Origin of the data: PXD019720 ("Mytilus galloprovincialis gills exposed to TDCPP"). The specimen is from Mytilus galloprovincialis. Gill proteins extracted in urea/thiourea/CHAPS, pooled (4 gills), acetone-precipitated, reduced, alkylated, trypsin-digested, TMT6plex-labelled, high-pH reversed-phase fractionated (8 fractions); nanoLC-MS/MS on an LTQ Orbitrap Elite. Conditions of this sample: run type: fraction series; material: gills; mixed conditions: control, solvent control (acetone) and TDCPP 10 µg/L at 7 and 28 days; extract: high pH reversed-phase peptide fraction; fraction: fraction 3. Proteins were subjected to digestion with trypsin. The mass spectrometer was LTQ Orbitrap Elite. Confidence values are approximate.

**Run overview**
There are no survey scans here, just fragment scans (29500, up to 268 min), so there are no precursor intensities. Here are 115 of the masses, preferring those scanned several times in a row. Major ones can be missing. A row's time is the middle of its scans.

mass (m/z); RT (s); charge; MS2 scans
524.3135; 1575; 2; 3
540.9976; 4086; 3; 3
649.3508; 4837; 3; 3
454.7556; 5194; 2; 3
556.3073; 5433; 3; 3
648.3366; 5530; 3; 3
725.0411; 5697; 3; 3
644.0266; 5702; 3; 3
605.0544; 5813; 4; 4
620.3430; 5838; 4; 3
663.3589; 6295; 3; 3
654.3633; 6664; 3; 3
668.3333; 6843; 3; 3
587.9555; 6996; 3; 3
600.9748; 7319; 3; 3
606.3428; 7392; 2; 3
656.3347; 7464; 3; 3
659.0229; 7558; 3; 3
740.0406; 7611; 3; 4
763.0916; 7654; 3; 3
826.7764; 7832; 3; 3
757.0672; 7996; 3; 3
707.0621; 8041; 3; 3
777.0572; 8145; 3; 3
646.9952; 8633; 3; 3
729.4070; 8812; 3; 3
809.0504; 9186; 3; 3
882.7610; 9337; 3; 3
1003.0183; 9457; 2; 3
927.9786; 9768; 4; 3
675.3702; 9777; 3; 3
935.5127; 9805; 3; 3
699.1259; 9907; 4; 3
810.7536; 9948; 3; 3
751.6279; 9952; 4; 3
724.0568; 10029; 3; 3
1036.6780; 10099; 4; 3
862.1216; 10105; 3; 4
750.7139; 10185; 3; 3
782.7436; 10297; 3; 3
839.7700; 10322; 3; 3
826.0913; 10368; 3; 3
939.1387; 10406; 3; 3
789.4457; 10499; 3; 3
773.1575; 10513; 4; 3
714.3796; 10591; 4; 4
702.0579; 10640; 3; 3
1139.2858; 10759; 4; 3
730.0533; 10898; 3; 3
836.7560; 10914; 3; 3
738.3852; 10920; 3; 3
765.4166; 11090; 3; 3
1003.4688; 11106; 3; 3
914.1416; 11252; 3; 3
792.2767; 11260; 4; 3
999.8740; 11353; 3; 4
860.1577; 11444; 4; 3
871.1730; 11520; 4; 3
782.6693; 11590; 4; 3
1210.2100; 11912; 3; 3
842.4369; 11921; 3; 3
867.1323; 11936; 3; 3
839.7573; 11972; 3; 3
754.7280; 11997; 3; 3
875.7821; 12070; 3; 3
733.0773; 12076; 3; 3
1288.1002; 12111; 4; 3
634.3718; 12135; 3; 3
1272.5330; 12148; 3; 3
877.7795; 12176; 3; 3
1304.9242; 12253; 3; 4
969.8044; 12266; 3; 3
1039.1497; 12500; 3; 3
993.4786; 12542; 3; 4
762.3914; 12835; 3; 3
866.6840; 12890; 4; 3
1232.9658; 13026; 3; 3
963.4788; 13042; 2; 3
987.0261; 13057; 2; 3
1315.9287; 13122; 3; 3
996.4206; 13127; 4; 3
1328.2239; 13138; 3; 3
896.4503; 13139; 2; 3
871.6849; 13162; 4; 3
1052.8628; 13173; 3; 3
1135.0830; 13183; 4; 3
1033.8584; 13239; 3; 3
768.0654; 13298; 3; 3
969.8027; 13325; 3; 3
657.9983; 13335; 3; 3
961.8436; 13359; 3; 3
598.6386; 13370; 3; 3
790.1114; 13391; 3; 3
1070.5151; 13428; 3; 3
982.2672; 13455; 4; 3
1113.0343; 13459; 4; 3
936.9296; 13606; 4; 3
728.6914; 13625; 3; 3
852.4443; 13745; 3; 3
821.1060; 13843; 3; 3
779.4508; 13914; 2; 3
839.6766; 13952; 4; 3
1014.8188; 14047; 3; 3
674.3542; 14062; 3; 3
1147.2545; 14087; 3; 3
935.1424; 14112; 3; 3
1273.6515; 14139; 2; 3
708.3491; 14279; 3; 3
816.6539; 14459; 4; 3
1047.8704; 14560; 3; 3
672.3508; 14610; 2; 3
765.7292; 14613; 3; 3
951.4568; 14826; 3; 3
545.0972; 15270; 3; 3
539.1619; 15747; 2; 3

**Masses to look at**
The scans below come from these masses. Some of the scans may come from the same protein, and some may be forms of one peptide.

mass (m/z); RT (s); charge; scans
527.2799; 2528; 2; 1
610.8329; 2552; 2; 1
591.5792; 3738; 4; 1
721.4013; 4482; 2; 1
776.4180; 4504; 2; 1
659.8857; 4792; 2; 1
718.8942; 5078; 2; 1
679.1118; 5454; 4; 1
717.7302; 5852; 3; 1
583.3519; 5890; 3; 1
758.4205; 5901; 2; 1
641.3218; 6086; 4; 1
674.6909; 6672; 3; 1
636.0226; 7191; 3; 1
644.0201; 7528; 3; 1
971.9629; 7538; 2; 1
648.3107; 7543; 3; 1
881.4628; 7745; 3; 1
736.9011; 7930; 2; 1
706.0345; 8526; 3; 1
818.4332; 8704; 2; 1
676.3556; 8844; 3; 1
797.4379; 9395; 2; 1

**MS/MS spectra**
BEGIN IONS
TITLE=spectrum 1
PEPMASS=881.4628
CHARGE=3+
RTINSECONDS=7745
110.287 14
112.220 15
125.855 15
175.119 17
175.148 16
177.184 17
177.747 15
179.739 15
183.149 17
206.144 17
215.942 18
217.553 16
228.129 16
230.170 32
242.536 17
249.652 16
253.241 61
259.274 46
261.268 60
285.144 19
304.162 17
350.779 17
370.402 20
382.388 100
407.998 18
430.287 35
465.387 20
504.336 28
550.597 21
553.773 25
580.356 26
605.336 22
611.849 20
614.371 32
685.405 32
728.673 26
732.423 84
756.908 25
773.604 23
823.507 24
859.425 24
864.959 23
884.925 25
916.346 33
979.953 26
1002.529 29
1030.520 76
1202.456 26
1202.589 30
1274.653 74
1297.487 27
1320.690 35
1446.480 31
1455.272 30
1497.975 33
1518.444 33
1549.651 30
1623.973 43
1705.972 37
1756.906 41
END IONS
Interpretation: [TMT6plex]-SIPSAESEPLQPTTQDPMQK[TMT6plex]
Est. probability: 90%
Fragment assignments: y4 = 732.423, b8 = 1030.520, y9 = 1274.653, b2 = 430.287, b4 = 614.371, b5 = 685.405, intact tag = 230.170, a8 = 1002.529, y2 = 504.336

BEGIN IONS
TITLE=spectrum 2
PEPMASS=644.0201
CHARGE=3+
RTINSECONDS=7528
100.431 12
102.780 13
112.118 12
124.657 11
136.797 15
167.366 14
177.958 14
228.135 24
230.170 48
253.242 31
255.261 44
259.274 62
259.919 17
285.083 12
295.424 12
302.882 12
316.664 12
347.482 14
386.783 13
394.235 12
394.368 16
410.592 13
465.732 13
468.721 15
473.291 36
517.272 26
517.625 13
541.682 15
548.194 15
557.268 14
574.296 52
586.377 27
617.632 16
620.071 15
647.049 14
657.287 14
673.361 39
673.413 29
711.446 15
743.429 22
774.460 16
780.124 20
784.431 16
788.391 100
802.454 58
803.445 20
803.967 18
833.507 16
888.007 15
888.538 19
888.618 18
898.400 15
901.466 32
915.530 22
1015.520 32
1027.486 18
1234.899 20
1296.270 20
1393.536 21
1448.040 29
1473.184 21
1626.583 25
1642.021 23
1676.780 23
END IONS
Interpretation: DK[TMT6plex]LSELNIDVGPSASR
Est. probability: 99%
Fragment assignments: y8 = 788.391, b5 = 802.454, y6 = 574.296, intact tag = 230.170, y7 = 673.361, b2 = 473.291, y10 = 1015.520, y9 = 901.466, b4 = 673.413, b3 = 586.377, y5 = 517.272, b6 = 915.530, a5 = 774.460, b5-H2O = 784.431, y6-NH3 = 557.268

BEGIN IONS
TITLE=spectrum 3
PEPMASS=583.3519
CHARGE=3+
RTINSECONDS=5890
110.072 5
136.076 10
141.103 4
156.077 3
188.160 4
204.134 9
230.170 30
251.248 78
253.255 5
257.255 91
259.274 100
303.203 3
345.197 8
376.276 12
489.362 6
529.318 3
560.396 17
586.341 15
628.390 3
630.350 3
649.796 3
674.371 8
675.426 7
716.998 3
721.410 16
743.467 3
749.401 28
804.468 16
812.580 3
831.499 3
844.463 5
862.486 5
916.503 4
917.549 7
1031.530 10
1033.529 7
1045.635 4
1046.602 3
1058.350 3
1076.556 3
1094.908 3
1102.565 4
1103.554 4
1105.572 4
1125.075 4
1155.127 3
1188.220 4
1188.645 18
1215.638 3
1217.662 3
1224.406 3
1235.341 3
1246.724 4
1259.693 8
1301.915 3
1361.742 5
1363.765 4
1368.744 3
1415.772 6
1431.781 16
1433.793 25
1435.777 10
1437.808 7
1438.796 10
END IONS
Interpretation: [TMT6plex]-DK[TMT6plex]EIEDAIK[TMT6plex]
Est. probability: 99%
Fragment assignments: intact tag = 230.170, b6 = 1188.645, y3 = 560.396, y5 = 804.468, y1 = 376.276, b7 = 1259.693, b1 = 345.197, y4 = 675.426, y6 = 917.549, y2 = 489.362, b3 = 831.499, y7 = 1046.602, b7^2+ = 630.350

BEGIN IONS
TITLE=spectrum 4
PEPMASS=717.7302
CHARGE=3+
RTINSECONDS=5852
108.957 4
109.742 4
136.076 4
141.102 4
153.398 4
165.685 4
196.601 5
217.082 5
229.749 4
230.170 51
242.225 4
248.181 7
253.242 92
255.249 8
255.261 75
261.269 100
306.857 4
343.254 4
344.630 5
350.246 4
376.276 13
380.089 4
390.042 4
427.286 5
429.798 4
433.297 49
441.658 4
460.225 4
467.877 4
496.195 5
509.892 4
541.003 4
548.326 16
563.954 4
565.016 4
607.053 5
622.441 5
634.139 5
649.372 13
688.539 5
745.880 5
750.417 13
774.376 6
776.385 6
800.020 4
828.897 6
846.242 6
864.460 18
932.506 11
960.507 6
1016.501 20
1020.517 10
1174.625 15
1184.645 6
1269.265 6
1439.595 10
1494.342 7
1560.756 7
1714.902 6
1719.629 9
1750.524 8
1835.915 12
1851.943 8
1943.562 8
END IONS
Interpretation: [TMT6plex]-DDK[TMT6plex]DLEINTTN[Deamidated]GK[TMT6plex]
Est. probability: 99%
Fragment assignments: intact tag = 230.170, y2 = 433.297, y6 = 864.460, y3 = 548.326, b6 = 1174.625, y4 = 649.372, y5 = 750.417, y1 = 376.276, b4 = 932.506, y7-NH3 = 960.507, b2 = 460.225

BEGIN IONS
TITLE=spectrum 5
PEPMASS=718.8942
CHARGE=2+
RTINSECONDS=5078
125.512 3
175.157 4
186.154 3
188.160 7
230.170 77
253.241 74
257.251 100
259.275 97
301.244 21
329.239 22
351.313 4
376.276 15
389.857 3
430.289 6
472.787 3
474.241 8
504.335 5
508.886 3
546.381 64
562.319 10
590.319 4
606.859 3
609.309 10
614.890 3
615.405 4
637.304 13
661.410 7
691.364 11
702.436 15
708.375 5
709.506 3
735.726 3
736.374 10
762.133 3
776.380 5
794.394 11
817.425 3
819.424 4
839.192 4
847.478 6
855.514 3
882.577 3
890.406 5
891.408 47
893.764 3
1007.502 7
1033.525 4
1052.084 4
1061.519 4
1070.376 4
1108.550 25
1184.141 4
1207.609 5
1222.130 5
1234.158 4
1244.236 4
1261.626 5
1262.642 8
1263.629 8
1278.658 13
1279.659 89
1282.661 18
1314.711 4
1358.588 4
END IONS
Interpretation: [TMT6plex]-VTC[Carbamidomethyl]EGN[Deamidated]GLK[TMT6plex]
Est. probability: 99%
Fragment assignments: intact tag = 230.170, y3 = 546.381, b6 = 891.408, y8 = 1108.550, b1 = 329.239, a1 = 301.244, y1 = 376.276, a3 = 562.319, y4 = 661.410, y7 = 1007.502, b2 = 430.289, y6 = 847.478, b5 = 776.380, a8 = 1033.525, b8 = 1061.519, b3 = 590.319

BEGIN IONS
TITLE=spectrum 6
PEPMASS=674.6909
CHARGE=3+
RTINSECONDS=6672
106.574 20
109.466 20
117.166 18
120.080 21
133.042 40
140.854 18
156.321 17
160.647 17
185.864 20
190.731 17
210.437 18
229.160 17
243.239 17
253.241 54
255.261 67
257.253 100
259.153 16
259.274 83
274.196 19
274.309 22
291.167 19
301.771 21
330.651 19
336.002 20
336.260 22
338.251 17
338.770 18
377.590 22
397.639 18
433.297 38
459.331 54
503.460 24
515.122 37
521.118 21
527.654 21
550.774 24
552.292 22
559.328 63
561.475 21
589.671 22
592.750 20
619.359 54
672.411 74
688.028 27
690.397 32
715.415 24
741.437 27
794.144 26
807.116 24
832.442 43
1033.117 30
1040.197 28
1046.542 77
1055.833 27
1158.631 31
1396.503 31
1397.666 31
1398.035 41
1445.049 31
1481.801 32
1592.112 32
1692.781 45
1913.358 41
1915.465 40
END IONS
Interpretation: [TMT6plex]-ETVIC[Carbamidomethyl]VDASQAGEGK[TMT6plex]
Est. probability: 99%
Fragment assignments: b7 = 1046.542, b4 = 672.411, b3 = 559.328, y4 = 619.359, b5 = 832.442, immonium C(cam) = 133.042, y2 = 433.297, y5 = 690.397

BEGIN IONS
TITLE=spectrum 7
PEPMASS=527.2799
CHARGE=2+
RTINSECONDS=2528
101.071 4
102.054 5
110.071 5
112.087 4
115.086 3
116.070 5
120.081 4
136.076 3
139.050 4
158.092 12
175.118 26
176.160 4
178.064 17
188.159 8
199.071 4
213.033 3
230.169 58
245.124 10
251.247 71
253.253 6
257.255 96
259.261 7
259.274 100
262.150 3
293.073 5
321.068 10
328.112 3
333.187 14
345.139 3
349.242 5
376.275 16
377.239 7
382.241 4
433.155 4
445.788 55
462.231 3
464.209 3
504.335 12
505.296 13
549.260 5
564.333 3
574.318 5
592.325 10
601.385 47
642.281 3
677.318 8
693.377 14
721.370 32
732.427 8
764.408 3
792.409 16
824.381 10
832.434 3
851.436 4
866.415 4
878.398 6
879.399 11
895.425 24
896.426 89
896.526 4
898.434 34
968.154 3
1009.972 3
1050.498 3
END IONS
Interpretation: [TMT6plex]-FQSEASR
Est. probability: 99%
Fragment assignments: intact tag = 230.169, b4 = 721.370, y1 = 175.118, b5 = 792.409, a4 = 693.377, y3 = 333.187, b2 = 505.296, y1-NH3 = 158.092, y2-NH3 = 245.124, b3 = 592.325, y6 = 677.318, b1 = 377.239, immonium E = 102.054, a1 = 349.242, y5 = 549.260, b3-H2O = 574.318, immonium F = 120.081, immonium Q = 101.071, immonium R-NH3 = 112.087, a5 = 764.408, a3 = 564.333, y2 = 262.150, y4 = 462.231

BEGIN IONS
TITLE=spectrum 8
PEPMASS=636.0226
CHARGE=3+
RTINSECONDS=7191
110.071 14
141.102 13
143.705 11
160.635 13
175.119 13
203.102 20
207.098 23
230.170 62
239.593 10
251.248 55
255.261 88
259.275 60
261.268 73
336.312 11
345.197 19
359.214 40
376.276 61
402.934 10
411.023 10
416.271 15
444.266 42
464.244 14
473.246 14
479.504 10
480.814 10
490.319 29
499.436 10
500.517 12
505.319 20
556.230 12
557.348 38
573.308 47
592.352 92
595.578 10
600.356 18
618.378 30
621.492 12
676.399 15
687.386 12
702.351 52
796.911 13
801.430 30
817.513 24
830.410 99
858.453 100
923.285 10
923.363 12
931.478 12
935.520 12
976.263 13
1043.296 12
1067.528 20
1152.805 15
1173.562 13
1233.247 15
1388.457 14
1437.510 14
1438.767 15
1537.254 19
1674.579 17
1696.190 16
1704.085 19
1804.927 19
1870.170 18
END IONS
Interpretation: [TMT6plex]-EIQSGGGLETLSEK[TMT6plex]
Est. probability: 99%
Fragment assignments: b7 = 858.453, y3 = 592.352, intact tag = 230.170, y1 = 376.276, b1 = 359.214, b6 = 801.430, y2 = 505.319, b3 = 600.356, b4 = 687.386, y6 = 935.520

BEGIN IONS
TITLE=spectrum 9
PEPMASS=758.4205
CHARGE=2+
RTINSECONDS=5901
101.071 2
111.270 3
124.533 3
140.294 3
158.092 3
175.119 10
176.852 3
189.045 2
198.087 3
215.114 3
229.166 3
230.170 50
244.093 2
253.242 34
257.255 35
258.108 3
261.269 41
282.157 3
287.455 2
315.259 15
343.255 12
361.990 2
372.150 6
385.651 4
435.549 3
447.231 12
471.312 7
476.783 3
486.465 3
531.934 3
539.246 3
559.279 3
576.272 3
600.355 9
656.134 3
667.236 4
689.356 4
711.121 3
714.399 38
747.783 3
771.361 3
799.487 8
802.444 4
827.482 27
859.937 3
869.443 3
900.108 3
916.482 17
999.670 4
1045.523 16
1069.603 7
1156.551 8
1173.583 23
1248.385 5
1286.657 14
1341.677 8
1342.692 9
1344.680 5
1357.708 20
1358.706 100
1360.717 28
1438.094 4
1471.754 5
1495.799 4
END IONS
Interpretation: [TMT6plex]-IQENIIESQGR
Est. probability: 99%
Fragment assignments: intact tag = 230.170, b4 = 714.399, b5 = 827.482, y10 = 1173.583, y8 = 916.482, y9 = 1045.523, a1 = 315.259, b1 = 343.255, y4 = 447.231, y1 = 175.119, b3 = 600.355, a5 = 799.487, y10-NH3 = 1156.551, b2 = 471.312, b7 = 1069.603, QEN internal = 372.150, y6 = 689.356, y7 = 802.444, y1-NH3 = 158.092, y5 = 576.272, y2-NH3 = 215.114, immonium Q = 101.071

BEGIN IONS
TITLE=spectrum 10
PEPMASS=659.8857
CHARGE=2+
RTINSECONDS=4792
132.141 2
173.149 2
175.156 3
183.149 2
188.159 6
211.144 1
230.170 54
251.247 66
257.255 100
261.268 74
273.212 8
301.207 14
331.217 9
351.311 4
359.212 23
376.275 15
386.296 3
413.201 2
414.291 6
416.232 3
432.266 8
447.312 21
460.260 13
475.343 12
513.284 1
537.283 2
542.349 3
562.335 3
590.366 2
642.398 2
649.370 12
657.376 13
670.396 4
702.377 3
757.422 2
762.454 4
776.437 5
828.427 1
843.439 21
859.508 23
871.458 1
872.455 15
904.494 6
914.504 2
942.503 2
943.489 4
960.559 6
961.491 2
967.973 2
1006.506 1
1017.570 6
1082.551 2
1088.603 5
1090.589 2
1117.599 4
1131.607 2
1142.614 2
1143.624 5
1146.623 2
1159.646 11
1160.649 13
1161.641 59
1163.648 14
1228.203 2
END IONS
Interpretation: [TMT6plex]-ETPLSDAK[TMT6plex]
Est. probability: 99%
Fragment assignments: intact tag = 230.170, y6 = 859.508, b1 = 359.212, y2 = 447.312, b6 = 872.455, y1 = 376.275, b2 = 460.260, y4 = 649.370, a1 = 331.217, a2 = 432.266, y7 = 960.559, b4 = 670.396, y5 = 762.454, b7 = 943.489, y3 = 562.335, b5 = 757.422, PLSD internal = 413.201, a4 = 642.398
Probable co-eluting peptide: [TMT6plex]-AIQDADVK[TMT6plex] (2+, m/z 659.39): b2 = 414.291, y2 = 475.343, b3 = 542.349, y3 = 590.366, b4 = 657.376, y5 = 776.437, b6 = 843.439, y6 = 904.494, b7 = 942.503, y7 = 1017.570

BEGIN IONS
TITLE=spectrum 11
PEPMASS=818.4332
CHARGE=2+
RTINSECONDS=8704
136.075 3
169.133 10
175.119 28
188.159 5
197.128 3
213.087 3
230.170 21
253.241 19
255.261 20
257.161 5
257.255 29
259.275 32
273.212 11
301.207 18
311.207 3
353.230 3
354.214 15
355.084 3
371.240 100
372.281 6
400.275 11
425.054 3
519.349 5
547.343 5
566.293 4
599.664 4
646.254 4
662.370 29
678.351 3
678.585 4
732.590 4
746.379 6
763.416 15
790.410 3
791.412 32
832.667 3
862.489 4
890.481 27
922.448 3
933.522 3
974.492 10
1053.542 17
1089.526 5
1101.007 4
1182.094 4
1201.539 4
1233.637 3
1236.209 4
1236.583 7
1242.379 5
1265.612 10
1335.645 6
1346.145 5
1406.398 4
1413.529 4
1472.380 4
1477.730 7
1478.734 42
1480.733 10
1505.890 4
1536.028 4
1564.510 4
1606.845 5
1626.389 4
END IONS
Interpretation: [TMT6plex]-AVFDEVYPDPVR
Est. probability: 99%
Fragment assignments: y3 = 371.240, b5 = 791.412, b4 = 662.370, y1 = 175.119, b6 = 890.481, intact tag = 230.170, b1 = 301.207, b7 = 1053.542, y3-NH3 = 354.214, a5 = 763.416, b2 = 400.275, a1 = 273.212, b9 = 1265.612, PV-CO internal = 169.133, y8 = 974.492, y10 = 1236.583, a2 = 372.281, y11 = 1335.645, y6 = 746.379, b3 = 547.343, a3 = 519.349, y2-NH3 = 257.161, y9 = 1089.526, a6 = 862.489, y5-NH3 = 566.293, PD internal = 213.087, y3-H2O = 353.230, immonium Y = 136.075, PV internal = 197.128

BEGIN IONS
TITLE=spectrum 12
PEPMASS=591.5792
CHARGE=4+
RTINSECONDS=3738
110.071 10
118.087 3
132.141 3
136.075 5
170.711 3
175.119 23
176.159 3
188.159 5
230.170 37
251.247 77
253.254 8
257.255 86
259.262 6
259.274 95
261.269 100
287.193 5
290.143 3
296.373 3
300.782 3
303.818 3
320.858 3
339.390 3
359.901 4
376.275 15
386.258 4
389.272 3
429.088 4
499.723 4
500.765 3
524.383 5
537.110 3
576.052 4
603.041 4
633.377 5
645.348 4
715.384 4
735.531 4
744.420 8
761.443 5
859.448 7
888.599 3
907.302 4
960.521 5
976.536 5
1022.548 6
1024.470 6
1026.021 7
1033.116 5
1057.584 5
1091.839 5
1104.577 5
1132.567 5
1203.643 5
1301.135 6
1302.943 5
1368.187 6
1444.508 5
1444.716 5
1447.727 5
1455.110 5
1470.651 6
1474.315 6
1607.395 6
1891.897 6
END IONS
Interpretation: [TMT6plex]-GVK[TMT6plex]EQC[Carbamidomethyl]EVVDNK[TMT6plex]DR
Est. probability: 90%
Fragment assignments: intact tag = 230.170, y1 = 175.119, b9^2+ = 744.420, y5-NH3 = 859.448, y8 = 1203.643, b1 = 287.193, y4 = 761.443, y7-NH3 = 1057.584, b7^2+ = 645.348, b2 = 386.258, y2 = 290.143

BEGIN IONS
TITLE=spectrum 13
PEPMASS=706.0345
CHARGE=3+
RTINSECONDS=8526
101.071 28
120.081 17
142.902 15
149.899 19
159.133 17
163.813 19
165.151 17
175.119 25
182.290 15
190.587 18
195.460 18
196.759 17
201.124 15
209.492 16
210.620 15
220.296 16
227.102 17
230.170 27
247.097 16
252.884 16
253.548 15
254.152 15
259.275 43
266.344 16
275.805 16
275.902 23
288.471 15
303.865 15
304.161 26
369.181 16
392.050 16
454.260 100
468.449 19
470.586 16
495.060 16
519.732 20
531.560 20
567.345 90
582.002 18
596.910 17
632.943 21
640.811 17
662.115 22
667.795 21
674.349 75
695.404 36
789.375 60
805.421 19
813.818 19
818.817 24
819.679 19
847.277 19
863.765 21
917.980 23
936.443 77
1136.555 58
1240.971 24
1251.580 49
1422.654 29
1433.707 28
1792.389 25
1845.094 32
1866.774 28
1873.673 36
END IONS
Interpretation: [TMT6plex]-SHLQAVDSLFDIQEER
Est. probability: 99%
Fragment assignments: b2 = 454.260, b3 = 567.345, y7 = 936.443, y5 = 674.349, y6 = 789.375, y9 = 1136.555, y10 = 1251.580, b4 = 695.404, immonium Q = 101.071, intact tag = 230.170, y2 = 304.161, y1 = 175.119, immonium F = 120.081

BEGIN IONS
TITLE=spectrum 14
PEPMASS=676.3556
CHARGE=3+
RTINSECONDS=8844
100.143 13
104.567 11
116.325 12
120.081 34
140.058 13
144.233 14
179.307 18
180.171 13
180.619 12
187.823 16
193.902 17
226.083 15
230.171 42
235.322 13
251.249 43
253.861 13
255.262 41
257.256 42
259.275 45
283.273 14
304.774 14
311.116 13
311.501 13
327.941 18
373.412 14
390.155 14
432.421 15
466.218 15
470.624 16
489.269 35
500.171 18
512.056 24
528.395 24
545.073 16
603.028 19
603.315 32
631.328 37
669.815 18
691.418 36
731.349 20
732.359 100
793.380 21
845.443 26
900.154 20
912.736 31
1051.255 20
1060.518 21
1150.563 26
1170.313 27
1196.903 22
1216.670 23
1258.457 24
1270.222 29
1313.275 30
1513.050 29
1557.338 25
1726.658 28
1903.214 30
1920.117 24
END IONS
Interpretation: [TMT6plex]-GMANELNEFTVDTK[TMT6plex]
Est. probability: 90%
Fragment assignments: b5 = 732.359, intact tag = 230.171, y4 = 691.418, b3 = 489.269, immonium F = 120.081, b4 = 603.315, b6 = 845.443

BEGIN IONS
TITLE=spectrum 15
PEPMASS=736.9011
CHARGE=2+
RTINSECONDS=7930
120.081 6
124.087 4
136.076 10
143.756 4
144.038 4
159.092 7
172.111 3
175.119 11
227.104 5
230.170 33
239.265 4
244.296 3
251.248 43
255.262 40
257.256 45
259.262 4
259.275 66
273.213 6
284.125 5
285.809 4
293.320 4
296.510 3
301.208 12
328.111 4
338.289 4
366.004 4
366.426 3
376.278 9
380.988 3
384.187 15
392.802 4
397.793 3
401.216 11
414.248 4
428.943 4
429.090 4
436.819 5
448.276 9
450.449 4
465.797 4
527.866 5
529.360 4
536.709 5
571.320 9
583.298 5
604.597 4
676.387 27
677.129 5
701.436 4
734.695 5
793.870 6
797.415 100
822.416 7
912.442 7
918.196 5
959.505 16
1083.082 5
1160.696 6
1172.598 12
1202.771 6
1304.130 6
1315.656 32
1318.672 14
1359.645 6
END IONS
Interpretation: [TMT6plex]-AFIDPEGLPER
Est. probability: 99%
Fragment assignments: y7 = 797.415, intact tag = 230.170, b4 = 676.387, b7 = 959.505, y3-NH3 = 384.187, b1 = 301.208, y10 = 1172.598, y3 = 401.216, y1 = 175.119, y5 = 571.320, b2 = 448.276, y8 = 912.442, a1 = 273.213, immonium F = 120.081, PEG internal = 284.125

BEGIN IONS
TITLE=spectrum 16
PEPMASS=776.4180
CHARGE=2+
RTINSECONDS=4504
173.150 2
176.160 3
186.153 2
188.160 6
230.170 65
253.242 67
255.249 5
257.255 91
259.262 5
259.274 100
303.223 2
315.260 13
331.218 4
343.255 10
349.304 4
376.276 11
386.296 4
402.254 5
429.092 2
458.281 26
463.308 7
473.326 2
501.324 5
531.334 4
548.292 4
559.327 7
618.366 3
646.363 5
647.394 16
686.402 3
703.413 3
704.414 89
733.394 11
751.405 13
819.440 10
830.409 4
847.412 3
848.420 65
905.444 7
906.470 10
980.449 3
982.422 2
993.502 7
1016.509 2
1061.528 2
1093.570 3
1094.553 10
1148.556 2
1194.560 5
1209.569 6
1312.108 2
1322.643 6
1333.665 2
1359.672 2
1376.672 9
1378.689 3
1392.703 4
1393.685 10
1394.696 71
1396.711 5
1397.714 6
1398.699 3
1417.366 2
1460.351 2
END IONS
Interpretation: [TMT6plex]-LDTSSN[Deamidated]GPSSK[TMT6plex]
Est. probability: 99%
Fragment assignments: y5 = 704.414, intact tag = 230.170, b6 = 848.420, b2 = 458.281, y4 = 647.394, a1 = 315.260, y1 = 376.276, b5 = 733.394, y7 = 906.470, y9 = 1094.553, b1 = 343.255, y6 = 819.440, y8 = 993.502, b7 = 905.444, y2 = 463.308, b3 = 559.327, y10 = 1209.569, b4 = 646.363, b6-H2O = 830.409, a3 = 531.334, y5-H2O = 686.402, a4 = 618.366

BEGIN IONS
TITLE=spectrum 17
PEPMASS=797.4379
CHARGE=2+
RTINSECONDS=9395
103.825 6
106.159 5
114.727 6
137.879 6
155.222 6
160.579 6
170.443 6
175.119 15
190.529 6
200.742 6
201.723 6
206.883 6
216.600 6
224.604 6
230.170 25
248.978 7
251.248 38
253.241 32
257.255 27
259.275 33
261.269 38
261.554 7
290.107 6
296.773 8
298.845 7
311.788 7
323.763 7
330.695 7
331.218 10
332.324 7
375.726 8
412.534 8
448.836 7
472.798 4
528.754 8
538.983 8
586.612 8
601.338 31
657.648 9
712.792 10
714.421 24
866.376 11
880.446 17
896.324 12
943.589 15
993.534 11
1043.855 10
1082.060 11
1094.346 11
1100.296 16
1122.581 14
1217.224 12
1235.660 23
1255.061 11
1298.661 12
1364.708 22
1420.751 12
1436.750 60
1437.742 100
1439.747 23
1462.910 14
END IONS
Interpretation: [TMT6plex]-EIEILSQTFER
Est. probability: 99%
Fragment assignments: b3 = 601.338, intact tag = 230.170, b4 = 714.421, y10 = 1235.660, y7 = 880.446, y1 = 175.119, y9 = 1122.581, y8 = 993.534, a1 = 331.218

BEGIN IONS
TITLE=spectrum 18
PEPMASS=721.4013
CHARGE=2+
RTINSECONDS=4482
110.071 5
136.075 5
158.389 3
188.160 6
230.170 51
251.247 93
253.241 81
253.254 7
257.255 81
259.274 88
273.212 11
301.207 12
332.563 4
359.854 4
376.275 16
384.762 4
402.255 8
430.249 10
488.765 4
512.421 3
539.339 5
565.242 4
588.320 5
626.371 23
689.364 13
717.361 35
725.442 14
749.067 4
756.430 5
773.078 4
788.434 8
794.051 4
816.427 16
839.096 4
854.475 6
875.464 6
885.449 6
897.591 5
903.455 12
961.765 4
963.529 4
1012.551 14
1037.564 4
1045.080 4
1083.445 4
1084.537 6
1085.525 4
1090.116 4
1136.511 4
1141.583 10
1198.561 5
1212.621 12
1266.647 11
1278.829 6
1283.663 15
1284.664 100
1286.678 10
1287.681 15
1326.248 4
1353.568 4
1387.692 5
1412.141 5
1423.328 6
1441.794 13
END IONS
Interpretation: [TMT6plex]-AEGTEVSYK[TMT6plex]
Est. probability: 99%
Fragment assignments: intact tag = 230.170, b5 = 717.361, y3 = 626.371, y1 = 376.275, b6 = 816.427, y7 = 1012.551, y4 = 725.442, precursor = 1441.794, a5 = 689.364, b1 = 301.207, b7 = 903.455, a1 = 273.212, y8 = 1141.583, b2 = 430.249, a6 = 788.434, a2 = 402.255, b7-H2O = 885.449, a7 = 875.464, y5 = 854.475, y2 = 539.339, immonium Y = 136.075, b4 = 588.320

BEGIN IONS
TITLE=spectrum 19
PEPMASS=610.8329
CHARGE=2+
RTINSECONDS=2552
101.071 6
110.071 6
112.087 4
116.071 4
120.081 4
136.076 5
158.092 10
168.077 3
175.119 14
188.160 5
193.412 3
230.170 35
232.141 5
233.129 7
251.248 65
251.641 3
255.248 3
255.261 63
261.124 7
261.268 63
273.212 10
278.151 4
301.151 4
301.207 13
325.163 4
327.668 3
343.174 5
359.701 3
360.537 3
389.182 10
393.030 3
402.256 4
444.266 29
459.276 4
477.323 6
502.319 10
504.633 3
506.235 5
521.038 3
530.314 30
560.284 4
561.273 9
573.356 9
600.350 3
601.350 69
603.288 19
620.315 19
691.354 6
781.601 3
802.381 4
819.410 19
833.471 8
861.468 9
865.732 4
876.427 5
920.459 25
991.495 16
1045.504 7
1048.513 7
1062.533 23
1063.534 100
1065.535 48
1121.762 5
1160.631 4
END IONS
Interpretation: [TMT6plex]-ATGAAPYQGR
Est. probability: 99%
Fragment assignments: b5 = 601.350, intact tag = 230.170, b4 = 530.314, y9 = 920.459, y5 = 620.315, y8 = 819.410, y5-NH3 = 603.288, y1 = 175.119, b1 = 301.207, a4 = 502.319, y1-NH3 = 158.092, PYQ internal = 389.182, a1 = 273.212, b7 = 861.468, a5 = 573.356, a7 = 833.471, y6 = 691.354, immonium Q = 101.071, y3-NH3 = 343.174, immonium Y = 136.076, y4-NH3 = 506.235, y2 = 232.141, TGAA internal = 301.151, immonium R-NH3 = 112.087, b2 = 402.256, b3 = 459.276, y8-NH3 = 802.381

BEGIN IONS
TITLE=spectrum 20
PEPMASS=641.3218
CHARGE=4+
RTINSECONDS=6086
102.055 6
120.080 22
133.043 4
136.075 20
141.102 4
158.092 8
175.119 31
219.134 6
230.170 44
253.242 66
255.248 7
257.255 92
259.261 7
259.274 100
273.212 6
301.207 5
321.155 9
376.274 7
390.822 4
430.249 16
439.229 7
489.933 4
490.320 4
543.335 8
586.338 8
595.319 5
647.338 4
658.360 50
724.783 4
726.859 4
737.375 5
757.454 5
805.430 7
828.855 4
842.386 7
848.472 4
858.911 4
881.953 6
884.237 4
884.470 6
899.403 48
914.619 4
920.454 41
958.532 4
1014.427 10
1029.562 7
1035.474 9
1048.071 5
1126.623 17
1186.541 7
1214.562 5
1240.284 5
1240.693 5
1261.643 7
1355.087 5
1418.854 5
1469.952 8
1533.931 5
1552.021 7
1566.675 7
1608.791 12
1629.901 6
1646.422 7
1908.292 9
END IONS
Interpretation: [TMT6plex]-AELDFDDRK[TMT6plex]DGSC[Carbamidomethyl]GVTYR
Est. probability: 99%
Fragment assignments: b4 = 658.360, y8 = 899.403, intact tag = 230.170, b6 = 920.454, y1 = 175.119, immonium F = 120.080, immonium Y = 136.075, b2 = 430.249, y9 = 1014.427, y2-NH3 = 321.155, b7 = 1035.474, b3 = 543.335, y1-NH3 = 158.092, b5 = 805.430, y7 = 842.386, y3 = 439.229, a1 = 273.212, immonium E = 102.055, y5 = 595.319, b1 = 301.207, immonium C(cam) = 133.043

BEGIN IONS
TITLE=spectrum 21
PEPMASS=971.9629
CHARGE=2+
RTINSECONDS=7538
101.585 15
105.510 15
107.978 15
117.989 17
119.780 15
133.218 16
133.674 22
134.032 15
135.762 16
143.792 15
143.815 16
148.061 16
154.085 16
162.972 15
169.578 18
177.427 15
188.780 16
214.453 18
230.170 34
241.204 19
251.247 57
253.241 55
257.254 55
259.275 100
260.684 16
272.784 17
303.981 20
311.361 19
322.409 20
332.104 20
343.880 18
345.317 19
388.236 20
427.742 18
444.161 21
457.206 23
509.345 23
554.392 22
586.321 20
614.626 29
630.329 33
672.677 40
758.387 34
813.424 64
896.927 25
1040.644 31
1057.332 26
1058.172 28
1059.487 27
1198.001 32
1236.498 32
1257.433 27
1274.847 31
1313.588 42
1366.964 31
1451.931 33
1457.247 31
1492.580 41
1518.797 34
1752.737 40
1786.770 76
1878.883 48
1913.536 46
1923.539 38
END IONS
Interpretation: [TMT6plex]-GEVDQPC[Carbamidomethyl]DFNIYTR
Est. probability: 60%
Fragment assignments: y6 = 813.424, y10 = 1313.588, intact tag = 230.170, b5 = 758.387, b4 = 630.329, a2 = 388.236

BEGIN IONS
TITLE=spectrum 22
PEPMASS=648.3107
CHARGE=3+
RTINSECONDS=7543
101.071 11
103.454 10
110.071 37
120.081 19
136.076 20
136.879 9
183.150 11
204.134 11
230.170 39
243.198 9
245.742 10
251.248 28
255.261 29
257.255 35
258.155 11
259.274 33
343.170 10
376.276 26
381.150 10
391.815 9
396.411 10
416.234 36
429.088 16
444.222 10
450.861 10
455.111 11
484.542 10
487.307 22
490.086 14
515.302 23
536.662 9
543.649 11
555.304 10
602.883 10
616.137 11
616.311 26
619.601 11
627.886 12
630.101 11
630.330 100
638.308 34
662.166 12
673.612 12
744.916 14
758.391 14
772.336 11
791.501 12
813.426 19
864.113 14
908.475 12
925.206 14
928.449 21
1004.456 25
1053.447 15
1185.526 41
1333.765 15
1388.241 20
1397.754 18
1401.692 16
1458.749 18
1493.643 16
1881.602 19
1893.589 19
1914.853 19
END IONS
Interpretation: [TMT6plex]-GEVDQPC[Carbamidomethyl]DFNIYTR
Est. probability: 90%
Fragment assignments: b4 = 630.330, y9 = 1185.526, intact tag = 230.170, b2 = 416.234, b3 = 515.302, a3 = 487.307, y7 = 928.449, immonium Y = 136.076, y6 = 813.426, immonium F = 120.081, b5 = 758.391, immonium Q = 101.071, y2-H2O = 258.155

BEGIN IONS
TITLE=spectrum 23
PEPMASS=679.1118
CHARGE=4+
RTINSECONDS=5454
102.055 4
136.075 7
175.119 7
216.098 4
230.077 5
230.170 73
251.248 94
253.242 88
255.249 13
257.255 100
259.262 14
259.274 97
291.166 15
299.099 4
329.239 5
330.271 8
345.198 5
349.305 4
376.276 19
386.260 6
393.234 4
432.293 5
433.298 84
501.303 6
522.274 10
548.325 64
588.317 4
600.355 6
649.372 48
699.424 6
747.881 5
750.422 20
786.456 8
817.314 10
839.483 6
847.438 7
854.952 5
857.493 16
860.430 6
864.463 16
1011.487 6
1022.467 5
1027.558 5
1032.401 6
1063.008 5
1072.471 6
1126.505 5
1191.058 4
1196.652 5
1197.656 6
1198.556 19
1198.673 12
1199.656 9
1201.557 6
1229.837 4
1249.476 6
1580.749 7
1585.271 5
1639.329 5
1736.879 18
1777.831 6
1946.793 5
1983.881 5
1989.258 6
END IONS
Relative to scan 4, the neutral mass is about 562.25 Da heavier. Recurring here: that scan's y1, y2, y3, y4, y5 and y6. Moved by the same mass: that scan's b2 to 1022.467 (b6 here), b6 to 1736.879 (b10 here).
Interpretation: [TMT6plex]-YENRDDK[TMT6plex]DLEINTTN[Deamidated]GK[TMT6plex]
Est. probability: 99%
Fragment assignments: y2 = 433.298, intact tag = 230.170, y3 = 548.325, y4 = 649.372, y5 = 750.422, y1 = 376.276, b10 = 1736.879, y6 = 864.463, b2 = 522.274, immonium Y = 136.075, y6-NH3 = 847.438, b10-NH3^2+ = 860.430, b6 = 1022.467, b8^2+ = 747.881, DDK[TMT6plex] internal = 588.317, b1 = 393.234, immonium E = 102.055

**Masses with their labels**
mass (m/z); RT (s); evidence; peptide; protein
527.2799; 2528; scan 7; [TMT6plex]-FQSEASR; Calponin-homology (CH) domain-containing protein (A0A8B6CDM1)
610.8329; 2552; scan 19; [TMT6plex]-ATGAAPYQGR; Alanine--tRNA ligase (A0A8B6C9A5)
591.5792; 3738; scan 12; [TMT6plex]-GVK[TMT6plex]EQC[Carbamidomethyl]EVVDNK[TMT6plex]DR; Calponin-homology (CH) domain-containing protein (A0A8B6CDM1)
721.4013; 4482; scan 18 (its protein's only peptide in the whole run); [TMT6plex]-AEGTEVSYK[TMT6plex]; C2HC/C3H-type domain-containing protein (A0A8B6FIL2) (rests on one peptide)
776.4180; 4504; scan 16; [TMT6plex]-LDTSSN[Deamidated]GPSSK[TMT6plex]; Microtubule-associated protein 1 (A0A8B6FCP0)
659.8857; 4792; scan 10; [TMT6plex]-ETPLSDAK[TMT6plex]; Alanine--tRNA ligase (A0A8B6C9A5)
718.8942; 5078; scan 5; [TMT6plex]-VTC[Carbamidomethyl]EGN[Deamidated]GLK[TMT6plex]; Calponin-homology (CH) domain-containing protein (A0A8B6CDM1)
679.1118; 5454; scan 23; [TMT6plex]-YENRDDK[TMT6plex]DLEINTTN[Deamidated]GK[TMT6plex]; Uncharacterized protein (A0A8B6DM52)
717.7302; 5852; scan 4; [TMT6plex]-DDK[TMT6plex]DLEINTTN[Deamidated]GK[TMT6plex]; Uncharacterized protein (A0A8B6DM52)
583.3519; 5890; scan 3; [TMT6plex]-DK[TMT6plex]EIEDAIK[TMT6plex]; Microtubule-associated protein 1 (A0A8B6FCP0)
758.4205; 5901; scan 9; [TMT6plex]-IQENIIESQGR; Microtubule-associated protein 1 (A0A8B6FCP0)
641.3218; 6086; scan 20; [TMT6plex]-AELDFDDRK[TMT6plex]DGSC[Carbamidomethyl]GVTYR; Calponin-homology (CH) domain-containing protein (A0A8B6CDM1)
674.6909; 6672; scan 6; [TMT6plex]-ETVIC[Carbamidomethyl]VDASQAGEGK[TMT6plex]; Calponin-homology (CH) domain-containing protein (A0A8B6CDM1)
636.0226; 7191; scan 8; [TMT6plex]-EIQSGGGLETLSEK[TMT6plex]; Microtubule-associated protein 1 (A0A8B6FCP0)
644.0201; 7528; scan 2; DK[TMT6plex]LSELNIDVGPSASR; Microtubule-associated protein 1 (A0A8B6FCP0)
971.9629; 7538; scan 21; [TMT6plex]-GEVDQPC[Carbamidomethyl]DFNIYTR (uncertain); Calponin-homology (CH) domain-containing protein (A0A8B6CDM1), if the peptide is right
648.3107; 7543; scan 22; [TMT6plex]-GEVDQPC[Carbamidomethyl]DFNIYTR; Calponin-homology (CH) domain-containing protein (A0A8B6CDM1)
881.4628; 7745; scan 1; [TMT6plex]-SIPSAESEPLQPTTQDPMQK[TMT6plex]; Microtubule-associated protein 1 (A0A8B6FCP0)
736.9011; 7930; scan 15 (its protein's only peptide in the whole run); [TMT6plex]-AFIDPEGLPER; Glutamate carboxypeptidase 2 (A0A8B6F005) (rests on one peptide)
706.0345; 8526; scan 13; [TMT6plex]-SHLQAVDSLFDIQEER; Dynein regulatory complex subunit 2 (A0A8B6DBU9)
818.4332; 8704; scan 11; [TMT6plex]-AVFDEVYPDPVR; Alanine--tRNA ligase (A0A8B6C9A5)
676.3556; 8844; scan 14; [TMT6plex]-GMANELNEFTVDTK[TMT6plex]; Calponin-homology (CH) domain-containing protein (A0A8B6CDM1)
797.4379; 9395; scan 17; [TMT6plex]-EIEILSQTFER; Dynein regulatory complex subunit 2 (A0A8B6DBU9)

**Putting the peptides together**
- Scans 1, 2, 3, 8, 9 and 16: 6 peptides of Microtubule-associated protein 1 (MGAL_10B001951, A0A8B6FCP0). These scans cover residues 153-161, 875-894, 987-997, 1191-1204, 1357-1367 and 1495-1510 of its 1529 residues.
- Scans 4 and 23: 2 peptides of Uncharacterized protein (MGAL_10B029100, A0A8B6DM52). These scans cover residues 389-405 of its 1165 residues.
- Scans 5, 6, 7, 12, 14, 20 and 22: 7 peptides of Calponin-homology (CH) domain-containing protein (MGAL_10B092334B, A0A8B6CDM1). These scans cover residues 175-188, 1792-1806, 2171-2184, 2336-2349, 2366-2383 and 2636-2651 of its 2730 residues. Scan 21 may belong here too.
- Scans 10, 11 and 19: 3 peptides of Alanine--tRNA ligase (MGAL_10B044432, A0A8B6C9A5). These scans cover residues 272-281, 666-673 and 680-691 of its 964 residues.
- Scans 13 and 17: 2 peptides of Dynein regulatory complex subunit 2 (MGAL_10B079140, A0A8B6DBU9). These scans cover residues 85-95 and 124-139 of its 502 residues.